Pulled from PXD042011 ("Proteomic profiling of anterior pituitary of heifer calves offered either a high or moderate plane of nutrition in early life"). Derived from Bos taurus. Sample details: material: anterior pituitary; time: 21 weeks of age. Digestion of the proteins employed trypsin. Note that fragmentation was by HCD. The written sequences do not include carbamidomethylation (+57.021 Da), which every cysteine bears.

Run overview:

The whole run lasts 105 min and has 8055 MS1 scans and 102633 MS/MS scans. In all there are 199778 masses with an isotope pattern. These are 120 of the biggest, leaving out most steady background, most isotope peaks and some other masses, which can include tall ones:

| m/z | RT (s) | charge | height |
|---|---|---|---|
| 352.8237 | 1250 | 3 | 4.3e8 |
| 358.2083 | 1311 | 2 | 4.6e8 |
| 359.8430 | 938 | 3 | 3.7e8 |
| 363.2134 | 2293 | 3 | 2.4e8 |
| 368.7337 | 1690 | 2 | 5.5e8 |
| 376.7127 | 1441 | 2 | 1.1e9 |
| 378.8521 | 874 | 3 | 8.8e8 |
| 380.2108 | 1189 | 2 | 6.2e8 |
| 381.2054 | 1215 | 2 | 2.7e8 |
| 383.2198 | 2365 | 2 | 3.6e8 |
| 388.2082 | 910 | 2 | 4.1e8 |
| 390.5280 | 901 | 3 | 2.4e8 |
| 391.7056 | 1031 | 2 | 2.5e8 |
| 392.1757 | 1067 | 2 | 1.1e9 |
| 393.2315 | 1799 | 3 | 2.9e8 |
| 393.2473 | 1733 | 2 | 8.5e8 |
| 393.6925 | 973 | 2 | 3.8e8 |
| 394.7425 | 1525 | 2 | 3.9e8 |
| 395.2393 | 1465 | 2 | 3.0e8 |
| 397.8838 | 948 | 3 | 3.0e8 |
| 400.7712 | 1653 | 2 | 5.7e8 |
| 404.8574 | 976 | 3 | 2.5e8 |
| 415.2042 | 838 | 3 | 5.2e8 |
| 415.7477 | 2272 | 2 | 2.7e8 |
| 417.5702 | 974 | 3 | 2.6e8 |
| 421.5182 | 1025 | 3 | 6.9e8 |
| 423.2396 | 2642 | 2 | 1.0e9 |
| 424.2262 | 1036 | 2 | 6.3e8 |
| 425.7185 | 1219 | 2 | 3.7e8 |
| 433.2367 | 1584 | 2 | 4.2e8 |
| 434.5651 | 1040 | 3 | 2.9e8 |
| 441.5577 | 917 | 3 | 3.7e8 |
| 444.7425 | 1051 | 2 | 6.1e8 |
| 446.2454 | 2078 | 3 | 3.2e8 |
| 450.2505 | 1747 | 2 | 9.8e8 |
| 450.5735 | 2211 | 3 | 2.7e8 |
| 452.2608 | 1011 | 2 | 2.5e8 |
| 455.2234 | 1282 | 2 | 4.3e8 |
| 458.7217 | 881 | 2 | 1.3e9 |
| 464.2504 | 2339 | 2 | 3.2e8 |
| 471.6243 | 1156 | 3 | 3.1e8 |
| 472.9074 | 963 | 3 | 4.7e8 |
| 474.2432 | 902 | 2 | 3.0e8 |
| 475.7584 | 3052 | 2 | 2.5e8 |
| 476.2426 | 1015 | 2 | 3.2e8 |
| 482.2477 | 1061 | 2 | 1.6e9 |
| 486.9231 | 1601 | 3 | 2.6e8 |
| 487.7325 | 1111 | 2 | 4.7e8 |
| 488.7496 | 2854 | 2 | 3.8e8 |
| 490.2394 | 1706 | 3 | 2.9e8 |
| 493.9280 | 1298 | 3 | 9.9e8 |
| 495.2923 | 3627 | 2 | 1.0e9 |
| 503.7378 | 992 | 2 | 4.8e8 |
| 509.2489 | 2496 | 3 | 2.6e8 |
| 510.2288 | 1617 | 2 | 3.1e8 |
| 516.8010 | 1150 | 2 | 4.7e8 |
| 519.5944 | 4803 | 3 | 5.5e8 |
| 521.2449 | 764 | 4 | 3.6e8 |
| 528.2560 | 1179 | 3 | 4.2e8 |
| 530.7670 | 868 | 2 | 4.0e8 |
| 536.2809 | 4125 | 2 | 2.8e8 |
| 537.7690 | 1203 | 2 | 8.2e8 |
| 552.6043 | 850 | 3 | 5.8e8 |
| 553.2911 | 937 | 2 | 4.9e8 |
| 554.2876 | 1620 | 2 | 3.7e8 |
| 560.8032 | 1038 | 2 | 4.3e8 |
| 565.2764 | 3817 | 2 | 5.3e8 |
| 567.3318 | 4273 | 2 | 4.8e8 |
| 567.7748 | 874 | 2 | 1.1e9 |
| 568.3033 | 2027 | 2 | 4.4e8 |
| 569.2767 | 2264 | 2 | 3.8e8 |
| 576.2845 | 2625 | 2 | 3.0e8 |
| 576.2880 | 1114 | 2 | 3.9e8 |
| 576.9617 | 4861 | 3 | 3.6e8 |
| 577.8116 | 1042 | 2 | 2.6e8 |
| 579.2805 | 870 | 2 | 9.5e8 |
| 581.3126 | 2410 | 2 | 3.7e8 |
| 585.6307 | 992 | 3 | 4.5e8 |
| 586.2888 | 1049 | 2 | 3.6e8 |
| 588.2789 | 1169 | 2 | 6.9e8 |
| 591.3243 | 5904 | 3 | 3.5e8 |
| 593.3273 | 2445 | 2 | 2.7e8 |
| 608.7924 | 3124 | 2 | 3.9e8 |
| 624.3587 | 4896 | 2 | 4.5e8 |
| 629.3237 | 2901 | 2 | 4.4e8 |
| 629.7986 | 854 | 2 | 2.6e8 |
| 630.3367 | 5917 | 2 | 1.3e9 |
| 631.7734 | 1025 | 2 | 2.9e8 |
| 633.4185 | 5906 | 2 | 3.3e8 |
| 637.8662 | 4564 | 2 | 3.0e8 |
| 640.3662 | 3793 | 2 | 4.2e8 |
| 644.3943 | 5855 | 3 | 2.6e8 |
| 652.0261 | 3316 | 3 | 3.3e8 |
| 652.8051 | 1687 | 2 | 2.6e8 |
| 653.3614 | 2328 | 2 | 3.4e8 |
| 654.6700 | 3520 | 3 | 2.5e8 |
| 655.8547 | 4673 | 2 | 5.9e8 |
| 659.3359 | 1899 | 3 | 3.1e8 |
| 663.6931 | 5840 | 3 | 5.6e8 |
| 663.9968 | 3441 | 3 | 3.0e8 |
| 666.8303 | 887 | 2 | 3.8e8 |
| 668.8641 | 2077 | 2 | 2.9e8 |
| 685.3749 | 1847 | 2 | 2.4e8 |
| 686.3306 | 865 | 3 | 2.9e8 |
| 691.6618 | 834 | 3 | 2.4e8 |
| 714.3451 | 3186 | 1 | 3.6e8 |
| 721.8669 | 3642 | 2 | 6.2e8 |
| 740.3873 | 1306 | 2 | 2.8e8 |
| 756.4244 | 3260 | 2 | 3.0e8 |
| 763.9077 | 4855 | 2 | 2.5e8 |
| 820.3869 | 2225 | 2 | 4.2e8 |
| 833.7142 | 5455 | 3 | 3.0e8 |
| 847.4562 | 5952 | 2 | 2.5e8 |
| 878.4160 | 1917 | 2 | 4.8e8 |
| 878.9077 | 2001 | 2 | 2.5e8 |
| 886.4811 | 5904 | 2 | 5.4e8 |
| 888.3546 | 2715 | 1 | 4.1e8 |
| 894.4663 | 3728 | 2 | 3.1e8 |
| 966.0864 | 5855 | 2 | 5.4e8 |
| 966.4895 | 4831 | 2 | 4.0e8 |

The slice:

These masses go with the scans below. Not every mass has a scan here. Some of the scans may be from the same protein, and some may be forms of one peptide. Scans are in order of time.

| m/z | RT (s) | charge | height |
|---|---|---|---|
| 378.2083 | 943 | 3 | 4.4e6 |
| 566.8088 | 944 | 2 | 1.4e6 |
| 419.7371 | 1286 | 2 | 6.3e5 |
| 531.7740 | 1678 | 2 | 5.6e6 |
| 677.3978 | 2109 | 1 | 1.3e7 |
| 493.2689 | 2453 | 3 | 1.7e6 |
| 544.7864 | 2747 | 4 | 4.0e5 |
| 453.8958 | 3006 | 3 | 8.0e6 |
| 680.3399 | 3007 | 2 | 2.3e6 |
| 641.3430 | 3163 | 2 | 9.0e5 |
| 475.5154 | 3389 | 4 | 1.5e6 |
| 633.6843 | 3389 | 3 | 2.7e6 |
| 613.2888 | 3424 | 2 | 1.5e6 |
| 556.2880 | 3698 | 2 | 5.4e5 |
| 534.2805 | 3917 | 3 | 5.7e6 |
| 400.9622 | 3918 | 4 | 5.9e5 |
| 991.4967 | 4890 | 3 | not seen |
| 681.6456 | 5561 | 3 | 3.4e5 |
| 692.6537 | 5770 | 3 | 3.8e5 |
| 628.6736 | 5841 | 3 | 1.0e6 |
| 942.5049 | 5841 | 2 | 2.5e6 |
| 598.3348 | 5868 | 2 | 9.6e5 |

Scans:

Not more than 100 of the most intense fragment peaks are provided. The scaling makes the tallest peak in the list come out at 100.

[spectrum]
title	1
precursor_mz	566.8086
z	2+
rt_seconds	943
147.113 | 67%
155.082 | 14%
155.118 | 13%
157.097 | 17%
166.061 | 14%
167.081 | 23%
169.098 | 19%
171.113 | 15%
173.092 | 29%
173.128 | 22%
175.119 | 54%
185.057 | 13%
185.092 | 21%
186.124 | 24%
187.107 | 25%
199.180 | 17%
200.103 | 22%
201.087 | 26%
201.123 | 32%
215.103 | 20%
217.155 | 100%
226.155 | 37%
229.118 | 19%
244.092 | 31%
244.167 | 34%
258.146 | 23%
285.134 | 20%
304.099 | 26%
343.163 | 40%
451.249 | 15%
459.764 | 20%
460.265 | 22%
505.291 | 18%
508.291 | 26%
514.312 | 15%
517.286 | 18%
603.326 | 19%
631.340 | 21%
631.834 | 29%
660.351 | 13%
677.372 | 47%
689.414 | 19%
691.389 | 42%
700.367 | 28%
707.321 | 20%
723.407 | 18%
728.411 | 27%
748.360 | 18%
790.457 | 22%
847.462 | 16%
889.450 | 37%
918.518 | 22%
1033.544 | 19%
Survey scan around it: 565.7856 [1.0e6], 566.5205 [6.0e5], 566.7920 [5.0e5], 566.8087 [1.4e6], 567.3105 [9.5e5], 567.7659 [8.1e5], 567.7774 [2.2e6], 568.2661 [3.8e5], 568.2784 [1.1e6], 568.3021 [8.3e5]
Labelled peaks: {"y1": 147.113, "a2": 187.107, "b2": 215.103, "y2-H2O": 226.155, "y2": 244.167, "b3": 343.163, "y7-NH3 2+": 451.249, "y7 2+": 459.764, "y7 2+ isotope": 460.265, "y4": 514.312, "y5-NH3": 660.351, "y5": 677.372, "y6": 790.457, "b7": 889.450, "y7": 918.518, "y8": 1033.544}
Candidate: VDQLYRNPK (very high, 99%)

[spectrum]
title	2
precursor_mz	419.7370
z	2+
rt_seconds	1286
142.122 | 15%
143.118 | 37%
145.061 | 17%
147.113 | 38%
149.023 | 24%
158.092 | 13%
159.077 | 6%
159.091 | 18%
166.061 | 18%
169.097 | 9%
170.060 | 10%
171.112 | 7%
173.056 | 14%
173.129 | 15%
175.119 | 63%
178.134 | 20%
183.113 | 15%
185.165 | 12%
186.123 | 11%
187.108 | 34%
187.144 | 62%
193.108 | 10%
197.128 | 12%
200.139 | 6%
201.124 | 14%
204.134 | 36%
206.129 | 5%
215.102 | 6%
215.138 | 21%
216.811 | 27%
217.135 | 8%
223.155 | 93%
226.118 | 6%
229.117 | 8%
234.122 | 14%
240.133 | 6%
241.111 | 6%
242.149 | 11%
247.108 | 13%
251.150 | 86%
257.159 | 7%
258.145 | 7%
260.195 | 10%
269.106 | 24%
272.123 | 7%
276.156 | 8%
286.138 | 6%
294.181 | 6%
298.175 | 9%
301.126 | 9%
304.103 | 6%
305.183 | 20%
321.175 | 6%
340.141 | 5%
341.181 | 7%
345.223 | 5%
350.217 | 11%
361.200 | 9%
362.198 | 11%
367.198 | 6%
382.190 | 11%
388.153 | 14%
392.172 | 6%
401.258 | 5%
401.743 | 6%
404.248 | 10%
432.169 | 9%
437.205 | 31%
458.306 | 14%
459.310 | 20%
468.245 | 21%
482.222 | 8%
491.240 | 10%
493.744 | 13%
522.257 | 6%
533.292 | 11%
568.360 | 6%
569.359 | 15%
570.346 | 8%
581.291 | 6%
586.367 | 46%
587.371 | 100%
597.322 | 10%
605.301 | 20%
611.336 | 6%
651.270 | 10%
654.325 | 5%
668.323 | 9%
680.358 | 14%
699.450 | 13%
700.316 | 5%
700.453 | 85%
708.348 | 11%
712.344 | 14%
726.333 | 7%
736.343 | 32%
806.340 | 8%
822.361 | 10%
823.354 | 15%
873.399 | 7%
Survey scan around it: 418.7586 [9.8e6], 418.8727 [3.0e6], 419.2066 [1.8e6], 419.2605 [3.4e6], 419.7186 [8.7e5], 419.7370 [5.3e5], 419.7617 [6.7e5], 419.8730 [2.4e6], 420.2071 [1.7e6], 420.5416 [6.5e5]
Labelled peaks: -
Candidate: no confident match
Part of the spectrum fits: GDVLHMHYTGK/3 at m/z 419.87, with y1 147.113, b2 173.056, y2 204.134, b3 272.123, y3 305.183, y4 468.245, y5 605.301, y6 736.343, y7 873.399

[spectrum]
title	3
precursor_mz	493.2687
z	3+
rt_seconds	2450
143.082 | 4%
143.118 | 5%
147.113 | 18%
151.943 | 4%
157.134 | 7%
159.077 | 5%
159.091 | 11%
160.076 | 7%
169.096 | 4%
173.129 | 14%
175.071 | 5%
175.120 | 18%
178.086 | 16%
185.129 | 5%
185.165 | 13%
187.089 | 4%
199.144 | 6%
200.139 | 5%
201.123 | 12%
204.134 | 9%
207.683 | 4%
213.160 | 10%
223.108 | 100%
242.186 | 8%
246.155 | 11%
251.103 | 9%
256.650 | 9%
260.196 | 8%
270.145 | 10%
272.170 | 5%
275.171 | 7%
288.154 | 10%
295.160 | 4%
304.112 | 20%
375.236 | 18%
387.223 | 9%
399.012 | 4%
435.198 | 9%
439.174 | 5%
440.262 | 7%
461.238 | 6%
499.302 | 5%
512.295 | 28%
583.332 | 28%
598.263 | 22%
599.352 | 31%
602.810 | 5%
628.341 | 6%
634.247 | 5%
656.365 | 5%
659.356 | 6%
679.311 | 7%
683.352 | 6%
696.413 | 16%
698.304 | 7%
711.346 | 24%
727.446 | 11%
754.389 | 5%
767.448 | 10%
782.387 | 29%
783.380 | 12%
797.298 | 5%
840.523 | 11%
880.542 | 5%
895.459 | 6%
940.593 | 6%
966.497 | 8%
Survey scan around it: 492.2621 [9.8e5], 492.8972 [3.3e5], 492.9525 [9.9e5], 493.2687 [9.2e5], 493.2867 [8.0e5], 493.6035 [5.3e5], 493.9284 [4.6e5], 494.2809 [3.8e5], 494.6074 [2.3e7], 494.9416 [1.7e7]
Labelled peaks: {"y1": 175.120, "y4 2+": 256.650, "y3": 375.236, "b3": 435.198, "y4": 512.295, "y5": 583.332, "b4": 598.263, "b10 2+": 602.810, "a5": 683.352, "y6": 696.413, "b5": 711.346, "a6": 754.389, "y7": 767.448, "b6": 782.387, "y8": 880.542, "b7": 895.459, "b8": 966.497}
Candidate: RDYYLALAHTVR (very high, 99%)

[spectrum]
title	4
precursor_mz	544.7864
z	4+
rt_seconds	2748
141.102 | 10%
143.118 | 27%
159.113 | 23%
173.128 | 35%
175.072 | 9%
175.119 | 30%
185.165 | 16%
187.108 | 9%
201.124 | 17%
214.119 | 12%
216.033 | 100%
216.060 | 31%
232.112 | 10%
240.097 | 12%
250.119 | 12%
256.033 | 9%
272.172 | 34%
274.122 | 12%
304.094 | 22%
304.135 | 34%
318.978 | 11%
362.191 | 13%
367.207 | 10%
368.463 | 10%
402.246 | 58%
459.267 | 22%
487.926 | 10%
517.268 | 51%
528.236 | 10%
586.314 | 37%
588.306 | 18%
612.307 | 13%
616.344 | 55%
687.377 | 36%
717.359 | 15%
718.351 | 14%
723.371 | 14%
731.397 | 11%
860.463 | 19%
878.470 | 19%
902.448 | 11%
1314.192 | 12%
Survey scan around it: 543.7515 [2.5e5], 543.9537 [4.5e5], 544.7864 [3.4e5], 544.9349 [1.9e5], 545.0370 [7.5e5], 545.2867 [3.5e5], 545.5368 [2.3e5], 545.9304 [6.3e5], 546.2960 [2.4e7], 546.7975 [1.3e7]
Labelled peaks: {"y1": 175.119, "b6 2+": 362.191, "b3-NH3": 367.207, "y4": 402.246, "y5": 517.268, "b5": 586.314, "y6": 616.344, "y7": 687.377, "b6": 723.371}
Candidate: RINMAHLCVIGSHAVN(deam)GVAR (high, 90%)

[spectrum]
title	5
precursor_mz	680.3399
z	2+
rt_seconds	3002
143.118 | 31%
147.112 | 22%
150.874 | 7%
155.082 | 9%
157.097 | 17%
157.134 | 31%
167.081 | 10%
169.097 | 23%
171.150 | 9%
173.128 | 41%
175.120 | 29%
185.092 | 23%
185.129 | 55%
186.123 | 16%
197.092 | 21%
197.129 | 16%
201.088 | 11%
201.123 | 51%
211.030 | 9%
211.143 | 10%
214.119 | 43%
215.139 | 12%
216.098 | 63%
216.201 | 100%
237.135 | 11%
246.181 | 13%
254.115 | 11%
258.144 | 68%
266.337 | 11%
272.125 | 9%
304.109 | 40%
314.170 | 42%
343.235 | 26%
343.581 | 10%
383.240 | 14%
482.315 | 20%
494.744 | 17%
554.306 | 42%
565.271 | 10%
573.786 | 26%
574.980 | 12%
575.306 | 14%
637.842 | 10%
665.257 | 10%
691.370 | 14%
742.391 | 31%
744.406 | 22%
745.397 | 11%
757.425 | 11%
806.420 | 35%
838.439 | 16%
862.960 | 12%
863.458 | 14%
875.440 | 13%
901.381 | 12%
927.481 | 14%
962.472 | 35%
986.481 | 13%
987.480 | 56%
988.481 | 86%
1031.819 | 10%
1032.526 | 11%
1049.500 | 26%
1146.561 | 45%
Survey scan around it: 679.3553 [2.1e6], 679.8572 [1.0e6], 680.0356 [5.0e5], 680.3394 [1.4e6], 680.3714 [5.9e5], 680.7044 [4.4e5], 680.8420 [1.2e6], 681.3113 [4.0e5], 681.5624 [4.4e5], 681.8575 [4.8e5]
Labelled peaks: {"y1": 147.112, "a2": 186.123, "b2-NH3": 197.092, "b2": 214.119, "y2": 246.181, "int. PSS-H2O": 254.115, "int. PSS": 272.125, "y3": 383.240, "y4": 482.315, "y10-NH3 2+": 565.271, "y10 2+": 573.786, "int. PSSMFD": 665.257, "y6": 744.406, "y7": 875.440, "y8": 962.472, "y9": 1049.500, "y10": 1146.561}
Candidate: VNPSSMFDVHVK (very high, 99%)

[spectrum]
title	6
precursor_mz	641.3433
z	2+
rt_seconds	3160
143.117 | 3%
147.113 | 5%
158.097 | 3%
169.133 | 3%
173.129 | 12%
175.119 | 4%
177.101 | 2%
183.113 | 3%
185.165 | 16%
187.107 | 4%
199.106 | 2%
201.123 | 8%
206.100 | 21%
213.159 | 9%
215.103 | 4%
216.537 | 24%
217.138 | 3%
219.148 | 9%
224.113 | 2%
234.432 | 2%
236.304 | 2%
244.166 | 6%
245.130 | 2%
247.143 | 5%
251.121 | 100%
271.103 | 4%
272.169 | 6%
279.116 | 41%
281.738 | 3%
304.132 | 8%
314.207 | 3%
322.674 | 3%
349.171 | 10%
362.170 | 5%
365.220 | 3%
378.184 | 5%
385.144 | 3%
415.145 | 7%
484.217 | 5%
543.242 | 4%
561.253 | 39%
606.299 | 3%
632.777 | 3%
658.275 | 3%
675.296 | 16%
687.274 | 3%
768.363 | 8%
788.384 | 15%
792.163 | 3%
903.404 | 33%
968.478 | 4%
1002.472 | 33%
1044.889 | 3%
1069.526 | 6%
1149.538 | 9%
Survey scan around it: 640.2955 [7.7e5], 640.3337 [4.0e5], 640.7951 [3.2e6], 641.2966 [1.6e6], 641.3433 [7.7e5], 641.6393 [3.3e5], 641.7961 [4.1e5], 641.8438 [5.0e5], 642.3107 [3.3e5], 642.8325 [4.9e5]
Labelled peaks: {"a2": 185.165, "b2": 213.159, "y2": 271.103, "b3": 314.207, "y3": 385.144, "y4": 484.217, "y7": 768.363, "y9": 968.478, "y10": 1069.526}
Candidate: LVTSIGNIVNHD (high, 85%)

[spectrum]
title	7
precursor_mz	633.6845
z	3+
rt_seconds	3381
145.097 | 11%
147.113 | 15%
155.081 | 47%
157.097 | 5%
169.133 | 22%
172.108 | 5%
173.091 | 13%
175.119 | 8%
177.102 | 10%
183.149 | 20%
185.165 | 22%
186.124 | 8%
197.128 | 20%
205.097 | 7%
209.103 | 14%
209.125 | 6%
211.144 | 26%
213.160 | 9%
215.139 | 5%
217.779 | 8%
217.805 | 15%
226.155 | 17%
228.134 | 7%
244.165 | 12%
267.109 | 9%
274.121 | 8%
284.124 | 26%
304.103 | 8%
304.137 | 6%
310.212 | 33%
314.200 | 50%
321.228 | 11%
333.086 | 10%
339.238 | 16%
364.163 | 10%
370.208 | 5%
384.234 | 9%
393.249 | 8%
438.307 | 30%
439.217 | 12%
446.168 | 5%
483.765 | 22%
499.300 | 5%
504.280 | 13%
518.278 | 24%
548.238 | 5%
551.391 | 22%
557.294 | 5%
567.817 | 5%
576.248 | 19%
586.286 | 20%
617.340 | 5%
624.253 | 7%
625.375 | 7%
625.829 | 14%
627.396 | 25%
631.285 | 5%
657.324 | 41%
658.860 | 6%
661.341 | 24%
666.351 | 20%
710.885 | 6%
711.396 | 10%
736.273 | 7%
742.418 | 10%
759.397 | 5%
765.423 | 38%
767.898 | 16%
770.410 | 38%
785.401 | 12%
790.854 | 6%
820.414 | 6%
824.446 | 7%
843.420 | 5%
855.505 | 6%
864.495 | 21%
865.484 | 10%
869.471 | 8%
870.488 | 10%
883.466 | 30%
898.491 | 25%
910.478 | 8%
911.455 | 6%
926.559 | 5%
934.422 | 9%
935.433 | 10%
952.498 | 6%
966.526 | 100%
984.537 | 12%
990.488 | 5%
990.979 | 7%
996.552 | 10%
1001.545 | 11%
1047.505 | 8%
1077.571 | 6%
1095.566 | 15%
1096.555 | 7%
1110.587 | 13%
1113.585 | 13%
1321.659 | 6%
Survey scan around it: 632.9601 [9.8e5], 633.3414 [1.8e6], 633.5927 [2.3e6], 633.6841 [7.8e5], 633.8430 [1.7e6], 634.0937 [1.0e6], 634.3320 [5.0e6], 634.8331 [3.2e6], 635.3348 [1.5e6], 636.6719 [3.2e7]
Labelled peaks: {"y1": 175.119, "b8 2+": 518.278, "b9 2+": 567.817, "b10 2+": 617.340, "b5": 625.375, "b11-H2O 2+": 658.860, "y5": 666.351, "y6": 765.423, "b6": 785.401, "y7": 864.495, "b7": 898.491, "y8-NH3": 984.537, "y8": 1001.545}
Candidate: RQLLNCLHVVTLYNR (high, 90%)
Probable co-eluting peptide: KPLVLCGDLNVAHEEIDLRNPK/4 at m/z 633.34, with y1 147.113, b2 226.155, y2 244.165, b3 339.238, b4 438.307, b5 551.391, y5 627.396, y6 742.418, y7 855.505, b8 883.466, b9 996.552, b10 1110.587, y9 1113.585

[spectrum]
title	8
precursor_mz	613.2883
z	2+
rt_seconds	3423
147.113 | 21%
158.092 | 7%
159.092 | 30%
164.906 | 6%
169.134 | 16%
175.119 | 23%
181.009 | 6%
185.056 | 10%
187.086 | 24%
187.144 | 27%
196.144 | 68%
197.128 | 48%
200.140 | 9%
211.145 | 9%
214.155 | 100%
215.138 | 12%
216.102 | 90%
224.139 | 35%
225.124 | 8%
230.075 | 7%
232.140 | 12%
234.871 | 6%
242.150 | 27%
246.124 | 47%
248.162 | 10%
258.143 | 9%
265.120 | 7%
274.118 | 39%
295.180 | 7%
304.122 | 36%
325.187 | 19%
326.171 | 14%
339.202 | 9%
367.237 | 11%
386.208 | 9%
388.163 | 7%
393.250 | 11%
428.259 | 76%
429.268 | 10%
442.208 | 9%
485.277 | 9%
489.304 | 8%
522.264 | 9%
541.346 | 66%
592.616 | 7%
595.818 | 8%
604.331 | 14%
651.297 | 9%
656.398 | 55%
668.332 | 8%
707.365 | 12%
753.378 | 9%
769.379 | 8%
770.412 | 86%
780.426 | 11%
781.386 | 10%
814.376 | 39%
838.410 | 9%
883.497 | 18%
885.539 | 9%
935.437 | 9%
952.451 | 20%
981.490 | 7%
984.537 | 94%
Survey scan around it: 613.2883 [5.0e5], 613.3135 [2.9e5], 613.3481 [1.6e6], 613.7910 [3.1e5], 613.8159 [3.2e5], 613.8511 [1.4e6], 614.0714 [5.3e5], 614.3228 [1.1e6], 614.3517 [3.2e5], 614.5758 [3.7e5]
Labelled peaks: {"y1": 147.113, "immonium W": 159.092, "a2": 246.124, "y2": 248.162, "b2": 274.118, "b3": 388.163, "y4": 489.304, "y6": 707.365, "y7": 838.410, "y8-NH3": 935.437, "y8": 952.451}
Candidate: SWNMSMLQTK (high, 90%)

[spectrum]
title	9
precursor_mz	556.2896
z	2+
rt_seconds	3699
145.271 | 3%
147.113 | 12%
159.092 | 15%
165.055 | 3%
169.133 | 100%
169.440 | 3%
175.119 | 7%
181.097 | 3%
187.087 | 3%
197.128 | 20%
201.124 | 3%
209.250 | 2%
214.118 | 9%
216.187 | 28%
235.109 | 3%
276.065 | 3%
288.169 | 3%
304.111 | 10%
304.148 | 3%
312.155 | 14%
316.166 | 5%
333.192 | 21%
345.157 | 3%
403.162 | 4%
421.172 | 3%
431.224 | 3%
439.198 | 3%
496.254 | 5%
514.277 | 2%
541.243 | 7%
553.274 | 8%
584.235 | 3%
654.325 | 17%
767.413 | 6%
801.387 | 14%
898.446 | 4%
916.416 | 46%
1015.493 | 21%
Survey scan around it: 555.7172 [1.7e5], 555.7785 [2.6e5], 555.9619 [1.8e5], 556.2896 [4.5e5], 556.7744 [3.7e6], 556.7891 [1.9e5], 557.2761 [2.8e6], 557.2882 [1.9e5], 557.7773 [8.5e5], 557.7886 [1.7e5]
Labelled peaks: {"y1": 175.119, "b2": 214.118, "b3": 345.157, "y4": 541.243, "y5": 654.325, "y6": 767.413, "y7": 898.446}
Candidate: VNMLLNHDR (moderate, 80%)

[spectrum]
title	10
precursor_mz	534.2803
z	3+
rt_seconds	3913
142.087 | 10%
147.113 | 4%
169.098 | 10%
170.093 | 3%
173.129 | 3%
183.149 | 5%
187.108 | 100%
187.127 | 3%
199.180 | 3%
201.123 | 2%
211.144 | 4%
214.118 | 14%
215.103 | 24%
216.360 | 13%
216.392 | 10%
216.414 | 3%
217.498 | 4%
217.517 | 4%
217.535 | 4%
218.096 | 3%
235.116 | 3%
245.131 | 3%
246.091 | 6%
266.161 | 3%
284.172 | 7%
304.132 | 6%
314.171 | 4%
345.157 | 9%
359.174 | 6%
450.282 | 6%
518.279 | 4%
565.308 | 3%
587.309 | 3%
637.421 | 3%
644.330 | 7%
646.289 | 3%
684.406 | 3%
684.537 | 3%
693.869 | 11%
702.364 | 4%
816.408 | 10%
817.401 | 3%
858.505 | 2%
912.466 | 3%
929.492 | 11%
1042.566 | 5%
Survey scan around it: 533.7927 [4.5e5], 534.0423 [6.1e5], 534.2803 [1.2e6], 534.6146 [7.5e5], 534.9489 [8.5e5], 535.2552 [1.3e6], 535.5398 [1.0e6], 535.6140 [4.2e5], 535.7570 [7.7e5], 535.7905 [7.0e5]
Labelled peaks: {"y1": 147.113, "a2": 187.108, "int. VN": 214.118, "b2": 215.103, "int. NM-CO": 218.096, "int. ML": 245.131, "int. NM": 246.091, "b3": 314.171, "int. VNM": 345.157, "int. NML": 359.174, "y3": 450.282, "y4": 565.308, "y9 2+": 587.309, "y10 2+": 644.330, "y11 2+": 693.869, "y5": 702.364, "y6": 816.408, "y7-NH3": 912.466, "y7": 929.492, "y8": 1042.566}
Candidate: DVVNMLLNHDRFK (very high, 99%)

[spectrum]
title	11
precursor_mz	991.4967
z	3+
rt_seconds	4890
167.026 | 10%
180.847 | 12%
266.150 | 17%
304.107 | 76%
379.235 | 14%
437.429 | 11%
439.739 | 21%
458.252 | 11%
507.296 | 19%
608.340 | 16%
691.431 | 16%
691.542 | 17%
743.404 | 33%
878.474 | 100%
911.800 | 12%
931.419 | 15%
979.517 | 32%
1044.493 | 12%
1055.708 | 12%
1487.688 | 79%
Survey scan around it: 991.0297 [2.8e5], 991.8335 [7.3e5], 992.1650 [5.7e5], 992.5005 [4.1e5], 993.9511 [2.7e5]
Labelled peaks: {"int. PPA": 266.150, "int. PPAL": 379.235, "y8 2+": 439.739, "int. PPALQT": 608.340, "y14 2+": 743.404, "y8": 878.474, "b8": 931.419, "y9": 979.517, "b9": 1044.493, "b13": 1487.688}
Candidate: TITEYAHDIWGAEPPALQTPPPSLPRD (low, 60%)

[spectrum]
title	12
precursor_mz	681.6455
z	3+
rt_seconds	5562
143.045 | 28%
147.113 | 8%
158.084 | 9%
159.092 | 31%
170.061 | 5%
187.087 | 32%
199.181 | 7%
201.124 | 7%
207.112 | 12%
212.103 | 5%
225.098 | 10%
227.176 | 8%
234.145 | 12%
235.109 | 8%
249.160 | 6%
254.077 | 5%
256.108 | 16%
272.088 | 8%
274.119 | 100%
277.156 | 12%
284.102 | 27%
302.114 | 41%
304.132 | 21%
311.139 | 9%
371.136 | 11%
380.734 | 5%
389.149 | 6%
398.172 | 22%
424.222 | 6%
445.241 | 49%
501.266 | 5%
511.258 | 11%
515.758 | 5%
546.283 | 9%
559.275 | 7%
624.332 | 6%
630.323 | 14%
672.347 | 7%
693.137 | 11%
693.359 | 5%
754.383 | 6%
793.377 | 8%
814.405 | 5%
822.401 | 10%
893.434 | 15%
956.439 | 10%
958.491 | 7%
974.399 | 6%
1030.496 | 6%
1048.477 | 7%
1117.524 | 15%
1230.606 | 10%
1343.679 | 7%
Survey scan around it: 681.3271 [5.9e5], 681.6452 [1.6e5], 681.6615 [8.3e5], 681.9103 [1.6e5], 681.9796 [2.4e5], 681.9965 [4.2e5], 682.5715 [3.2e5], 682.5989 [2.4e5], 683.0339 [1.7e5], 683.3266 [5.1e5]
Labelled peaks: {"y1": 147.113, "immonium W": 159.092, "y5": 559.275, "y6": 630.323, "y7": 793.377, "y8": 956.439, "b7": 974.399}
Candidate: DAHMFWWLYYATSSHK (high, 90%)
Probable co-eluting peptide: DWSFYLLSHAEFTPNSK/3 at m/z 681.33, with y2 234.145, b2 302.114, y4 445.241, y5 546.283, y6 693.359, y7 822.401, y8 893.434, y9 1030.496, y10 1117.524, y11 1230.606

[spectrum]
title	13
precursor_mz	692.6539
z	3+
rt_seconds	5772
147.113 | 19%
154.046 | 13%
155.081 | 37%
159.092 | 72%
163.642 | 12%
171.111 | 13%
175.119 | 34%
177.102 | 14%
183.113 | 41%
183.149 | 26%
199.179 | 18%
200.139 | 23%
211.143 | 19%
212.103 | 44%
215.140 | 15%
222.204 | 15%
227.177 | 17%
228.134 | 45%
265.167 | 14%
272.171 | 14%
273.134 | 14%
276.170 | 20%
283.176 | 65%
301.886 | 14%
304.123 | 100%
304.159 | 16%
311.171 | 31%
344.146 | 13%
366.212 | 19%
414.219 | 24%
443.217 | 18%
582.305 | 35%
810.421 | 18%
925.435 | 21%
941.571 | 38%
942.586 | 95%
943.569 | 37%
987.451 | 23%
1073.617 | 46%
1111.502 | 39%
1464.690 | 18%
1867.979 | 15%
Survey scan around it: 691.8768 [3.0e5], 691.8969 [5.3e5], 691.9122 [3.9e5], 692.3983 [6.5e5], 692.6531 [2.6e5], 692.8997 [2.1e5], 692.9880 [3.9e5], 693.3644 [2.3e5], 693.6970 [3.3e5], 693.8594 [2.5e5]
Labelled peaks: {"immonium W": 159.092, "y1": 175.119, "a2": 200.139, "b2": 228.134, "int. DLD": 344.146, "b3": 414.219, "y4": 582.305, "y6": 810.421, "y7": 925.435, "y8": 1111.502}
Candidate: LNWGEPMHWDLDMYIR (high, 90%)

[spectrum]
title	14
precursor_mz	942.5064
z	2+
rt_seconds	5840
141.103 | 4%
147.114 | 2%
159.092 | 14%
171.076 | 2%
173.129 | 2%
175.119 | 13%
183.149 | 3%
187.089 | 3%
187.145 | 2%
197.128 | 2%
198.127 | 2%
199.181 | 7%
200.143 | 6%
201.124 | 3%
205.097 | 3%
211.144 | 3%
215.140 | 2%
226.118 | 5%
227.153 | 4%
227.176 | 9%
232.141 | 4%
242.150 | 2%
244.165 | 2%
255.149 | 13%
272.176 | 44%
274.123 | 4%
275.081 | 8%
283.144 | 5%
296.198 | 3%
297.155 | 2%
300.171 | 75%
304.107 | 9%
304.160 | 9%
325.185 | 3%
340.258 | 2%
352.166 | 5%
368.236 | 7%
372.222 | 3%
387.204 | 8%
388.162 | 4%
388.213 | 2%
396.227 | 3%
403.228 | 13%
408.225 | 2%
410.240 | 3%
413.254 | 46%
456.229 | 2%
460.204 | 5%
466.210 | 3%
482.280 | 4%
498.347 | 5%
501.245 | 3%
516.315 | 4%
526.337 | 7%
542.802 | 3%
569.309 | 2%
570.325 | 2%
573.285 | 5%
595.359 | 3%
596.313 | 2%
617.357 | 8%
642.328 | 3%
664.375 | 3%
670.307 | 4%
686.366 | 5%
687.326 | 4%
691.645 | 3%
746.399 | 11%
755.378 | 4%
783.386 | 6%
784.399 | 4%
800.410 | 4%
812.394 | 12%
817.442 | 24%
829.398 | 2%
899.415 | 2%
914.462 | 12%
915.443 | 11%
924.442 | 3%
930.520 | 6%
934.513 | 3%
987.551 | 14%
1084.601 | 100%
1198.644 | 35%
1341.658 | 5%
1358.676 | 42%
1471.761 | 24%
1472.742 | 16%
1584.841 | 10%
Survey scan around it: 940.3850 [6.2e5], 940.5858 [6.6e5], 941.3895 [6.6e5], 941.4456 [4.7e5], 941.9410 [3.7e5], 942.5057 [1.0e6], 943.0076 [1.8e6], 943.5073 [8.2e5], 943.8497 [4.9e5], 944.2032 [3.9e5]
Labelled peaks: {"immonium W": 159.092, "y1": 175.119, "int. TI-CO": 187.145, "int. TI-H2O": 197.128, "int. LL-CO": 199.181, "int. TI": 215.140, "int. LL": 227.176, "int. GLA": 242.150, "a2": 272.176, "int. LC": 274.123, "int. CN": 275.081, "b2": 300.171, "y2": 304.160, "int. LLL": 340.258, "int. LLC": 387.204, "int. LCN": 388.162, "y3": 403.228, "b3": 413.254, "a4": 498.347, "int. LLCN": 501.245, "y4": 516.315, "b4": 526.337, "y10 2+": 542.802, "y5": 617.357, "b5": 686.366, "y6": 746.399, "b6-NH3": 783.386, "y14-NH3 2+": 784.399, "b6": 800.410, "y7": 817.442, "y8": 930.520, "y9": 987.551, "y10": 1084.601, "y11": 1198.644, "y12-NH3": 1341.658, "y12": 1358.676, "y13": 1471.761, "y14": 1584.841}
Candidate: WLLLCNPGLAETIVER (very high, 99%)

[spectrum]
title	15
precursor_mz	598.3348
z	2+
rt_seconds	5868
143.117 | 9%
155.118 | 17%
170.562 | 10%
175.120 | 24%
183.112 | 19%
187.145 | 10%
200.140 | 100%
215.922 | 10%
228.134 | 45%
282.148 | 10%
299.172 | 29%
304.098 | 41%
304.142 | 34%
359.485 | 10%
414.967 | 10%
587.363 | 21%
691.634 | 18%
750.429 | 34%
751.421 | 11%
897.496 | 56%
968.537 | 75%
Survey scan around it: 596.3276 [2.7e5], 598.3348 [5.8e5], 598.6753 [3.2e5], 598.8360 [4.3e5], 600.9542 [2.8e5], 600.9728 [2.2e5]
Labelled peaks: {"y1": 175.120, "a2": 200.140, "b2": 228.134, "b3-NH3": 282.148, "b3": 299.172, "y4": 587.363, "y5": 750.429, "y6": 897.496, "y7": 968.537}
Candidate: NLAFYWILR (very high, 99%)

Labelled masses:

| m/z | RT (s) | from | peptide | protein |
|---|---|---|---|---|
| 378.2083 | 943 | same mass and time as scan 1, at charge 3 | VDQLYRNPK | PYGB |
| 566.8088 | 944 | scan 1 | VDQLYRNPK | PYGB |
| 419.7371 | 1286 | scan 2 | unassigned | - |
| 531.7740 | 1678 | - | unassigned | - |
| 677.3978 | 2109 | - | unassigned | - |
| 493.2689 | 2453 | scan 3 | RDYYLALAHTVR | PYGB |
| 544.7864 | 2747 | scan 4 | RINMAHLCVIGSHAVN(deam)GVAR | PYGB |
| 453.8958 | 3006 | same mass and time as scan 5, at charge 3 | VNPSSMFDVHVK | PYGB |
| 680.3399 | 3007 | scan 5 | VNPSSMFDVHVK | PYGB |
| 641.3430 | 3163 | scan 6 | LVTSIGNIVNHD | PYGB |
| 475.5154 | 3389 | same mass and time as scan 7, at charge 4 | RQLLNCLHVVTLYNR | PYGB |
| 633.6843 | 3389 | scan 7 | RQLLNCLHVVTLYNR | PYGB |
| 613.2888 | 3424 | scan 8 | SWNMSMLQTK | ECH1 |
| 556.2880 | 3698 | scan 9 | VNMLLNHDR (uncertain) | PYGB, if the peptide is right |
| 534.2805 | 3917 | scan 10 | DVVNMLLNHDRFK | PYGB |
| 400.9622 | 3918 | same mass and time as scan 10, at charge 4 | DVVNMLLNHDRFK | PYGB |
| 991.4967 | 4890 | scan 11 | TITEYAHDIWGAEPPALQTPPPSLPRD (uncertain) | PYGB, if the peptide is right |
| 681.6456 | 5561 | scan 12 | DAHMFWWLYYATSSHK | SCPEP1 |
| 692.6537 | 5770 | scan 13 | LNWGEPMHWDLDMYIR | NDUFB8 |
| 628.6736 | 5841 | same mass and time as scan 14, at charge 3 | WLLLCNPGLAETIVER | PYGB |
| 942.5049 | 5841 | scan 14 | WLLLCNPGLAETIVER | PYGB |
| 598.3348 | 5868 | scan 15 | NLAFYWILR | SCPEP1 |

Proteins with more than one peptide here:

- Scans 1, 3, 4, 5, 6, 7, 10 and 14: 8 peptides of Glycogen phosphorylase, brain form (PYGB, Q3B7M9). These scans cover residues 50-61, 439-458, 492-507, 558-569, 576-590, 623-634, 761-773 and 788-796 of its 843 residues. Scans 9 and 11 may belong here too.
- Scans 12 and 15: 2 peptides of Carboxypeptidase (SCPEP1, Q2NKZ9). These scans cover residues 44-59 and 416-424 of its 448 residues.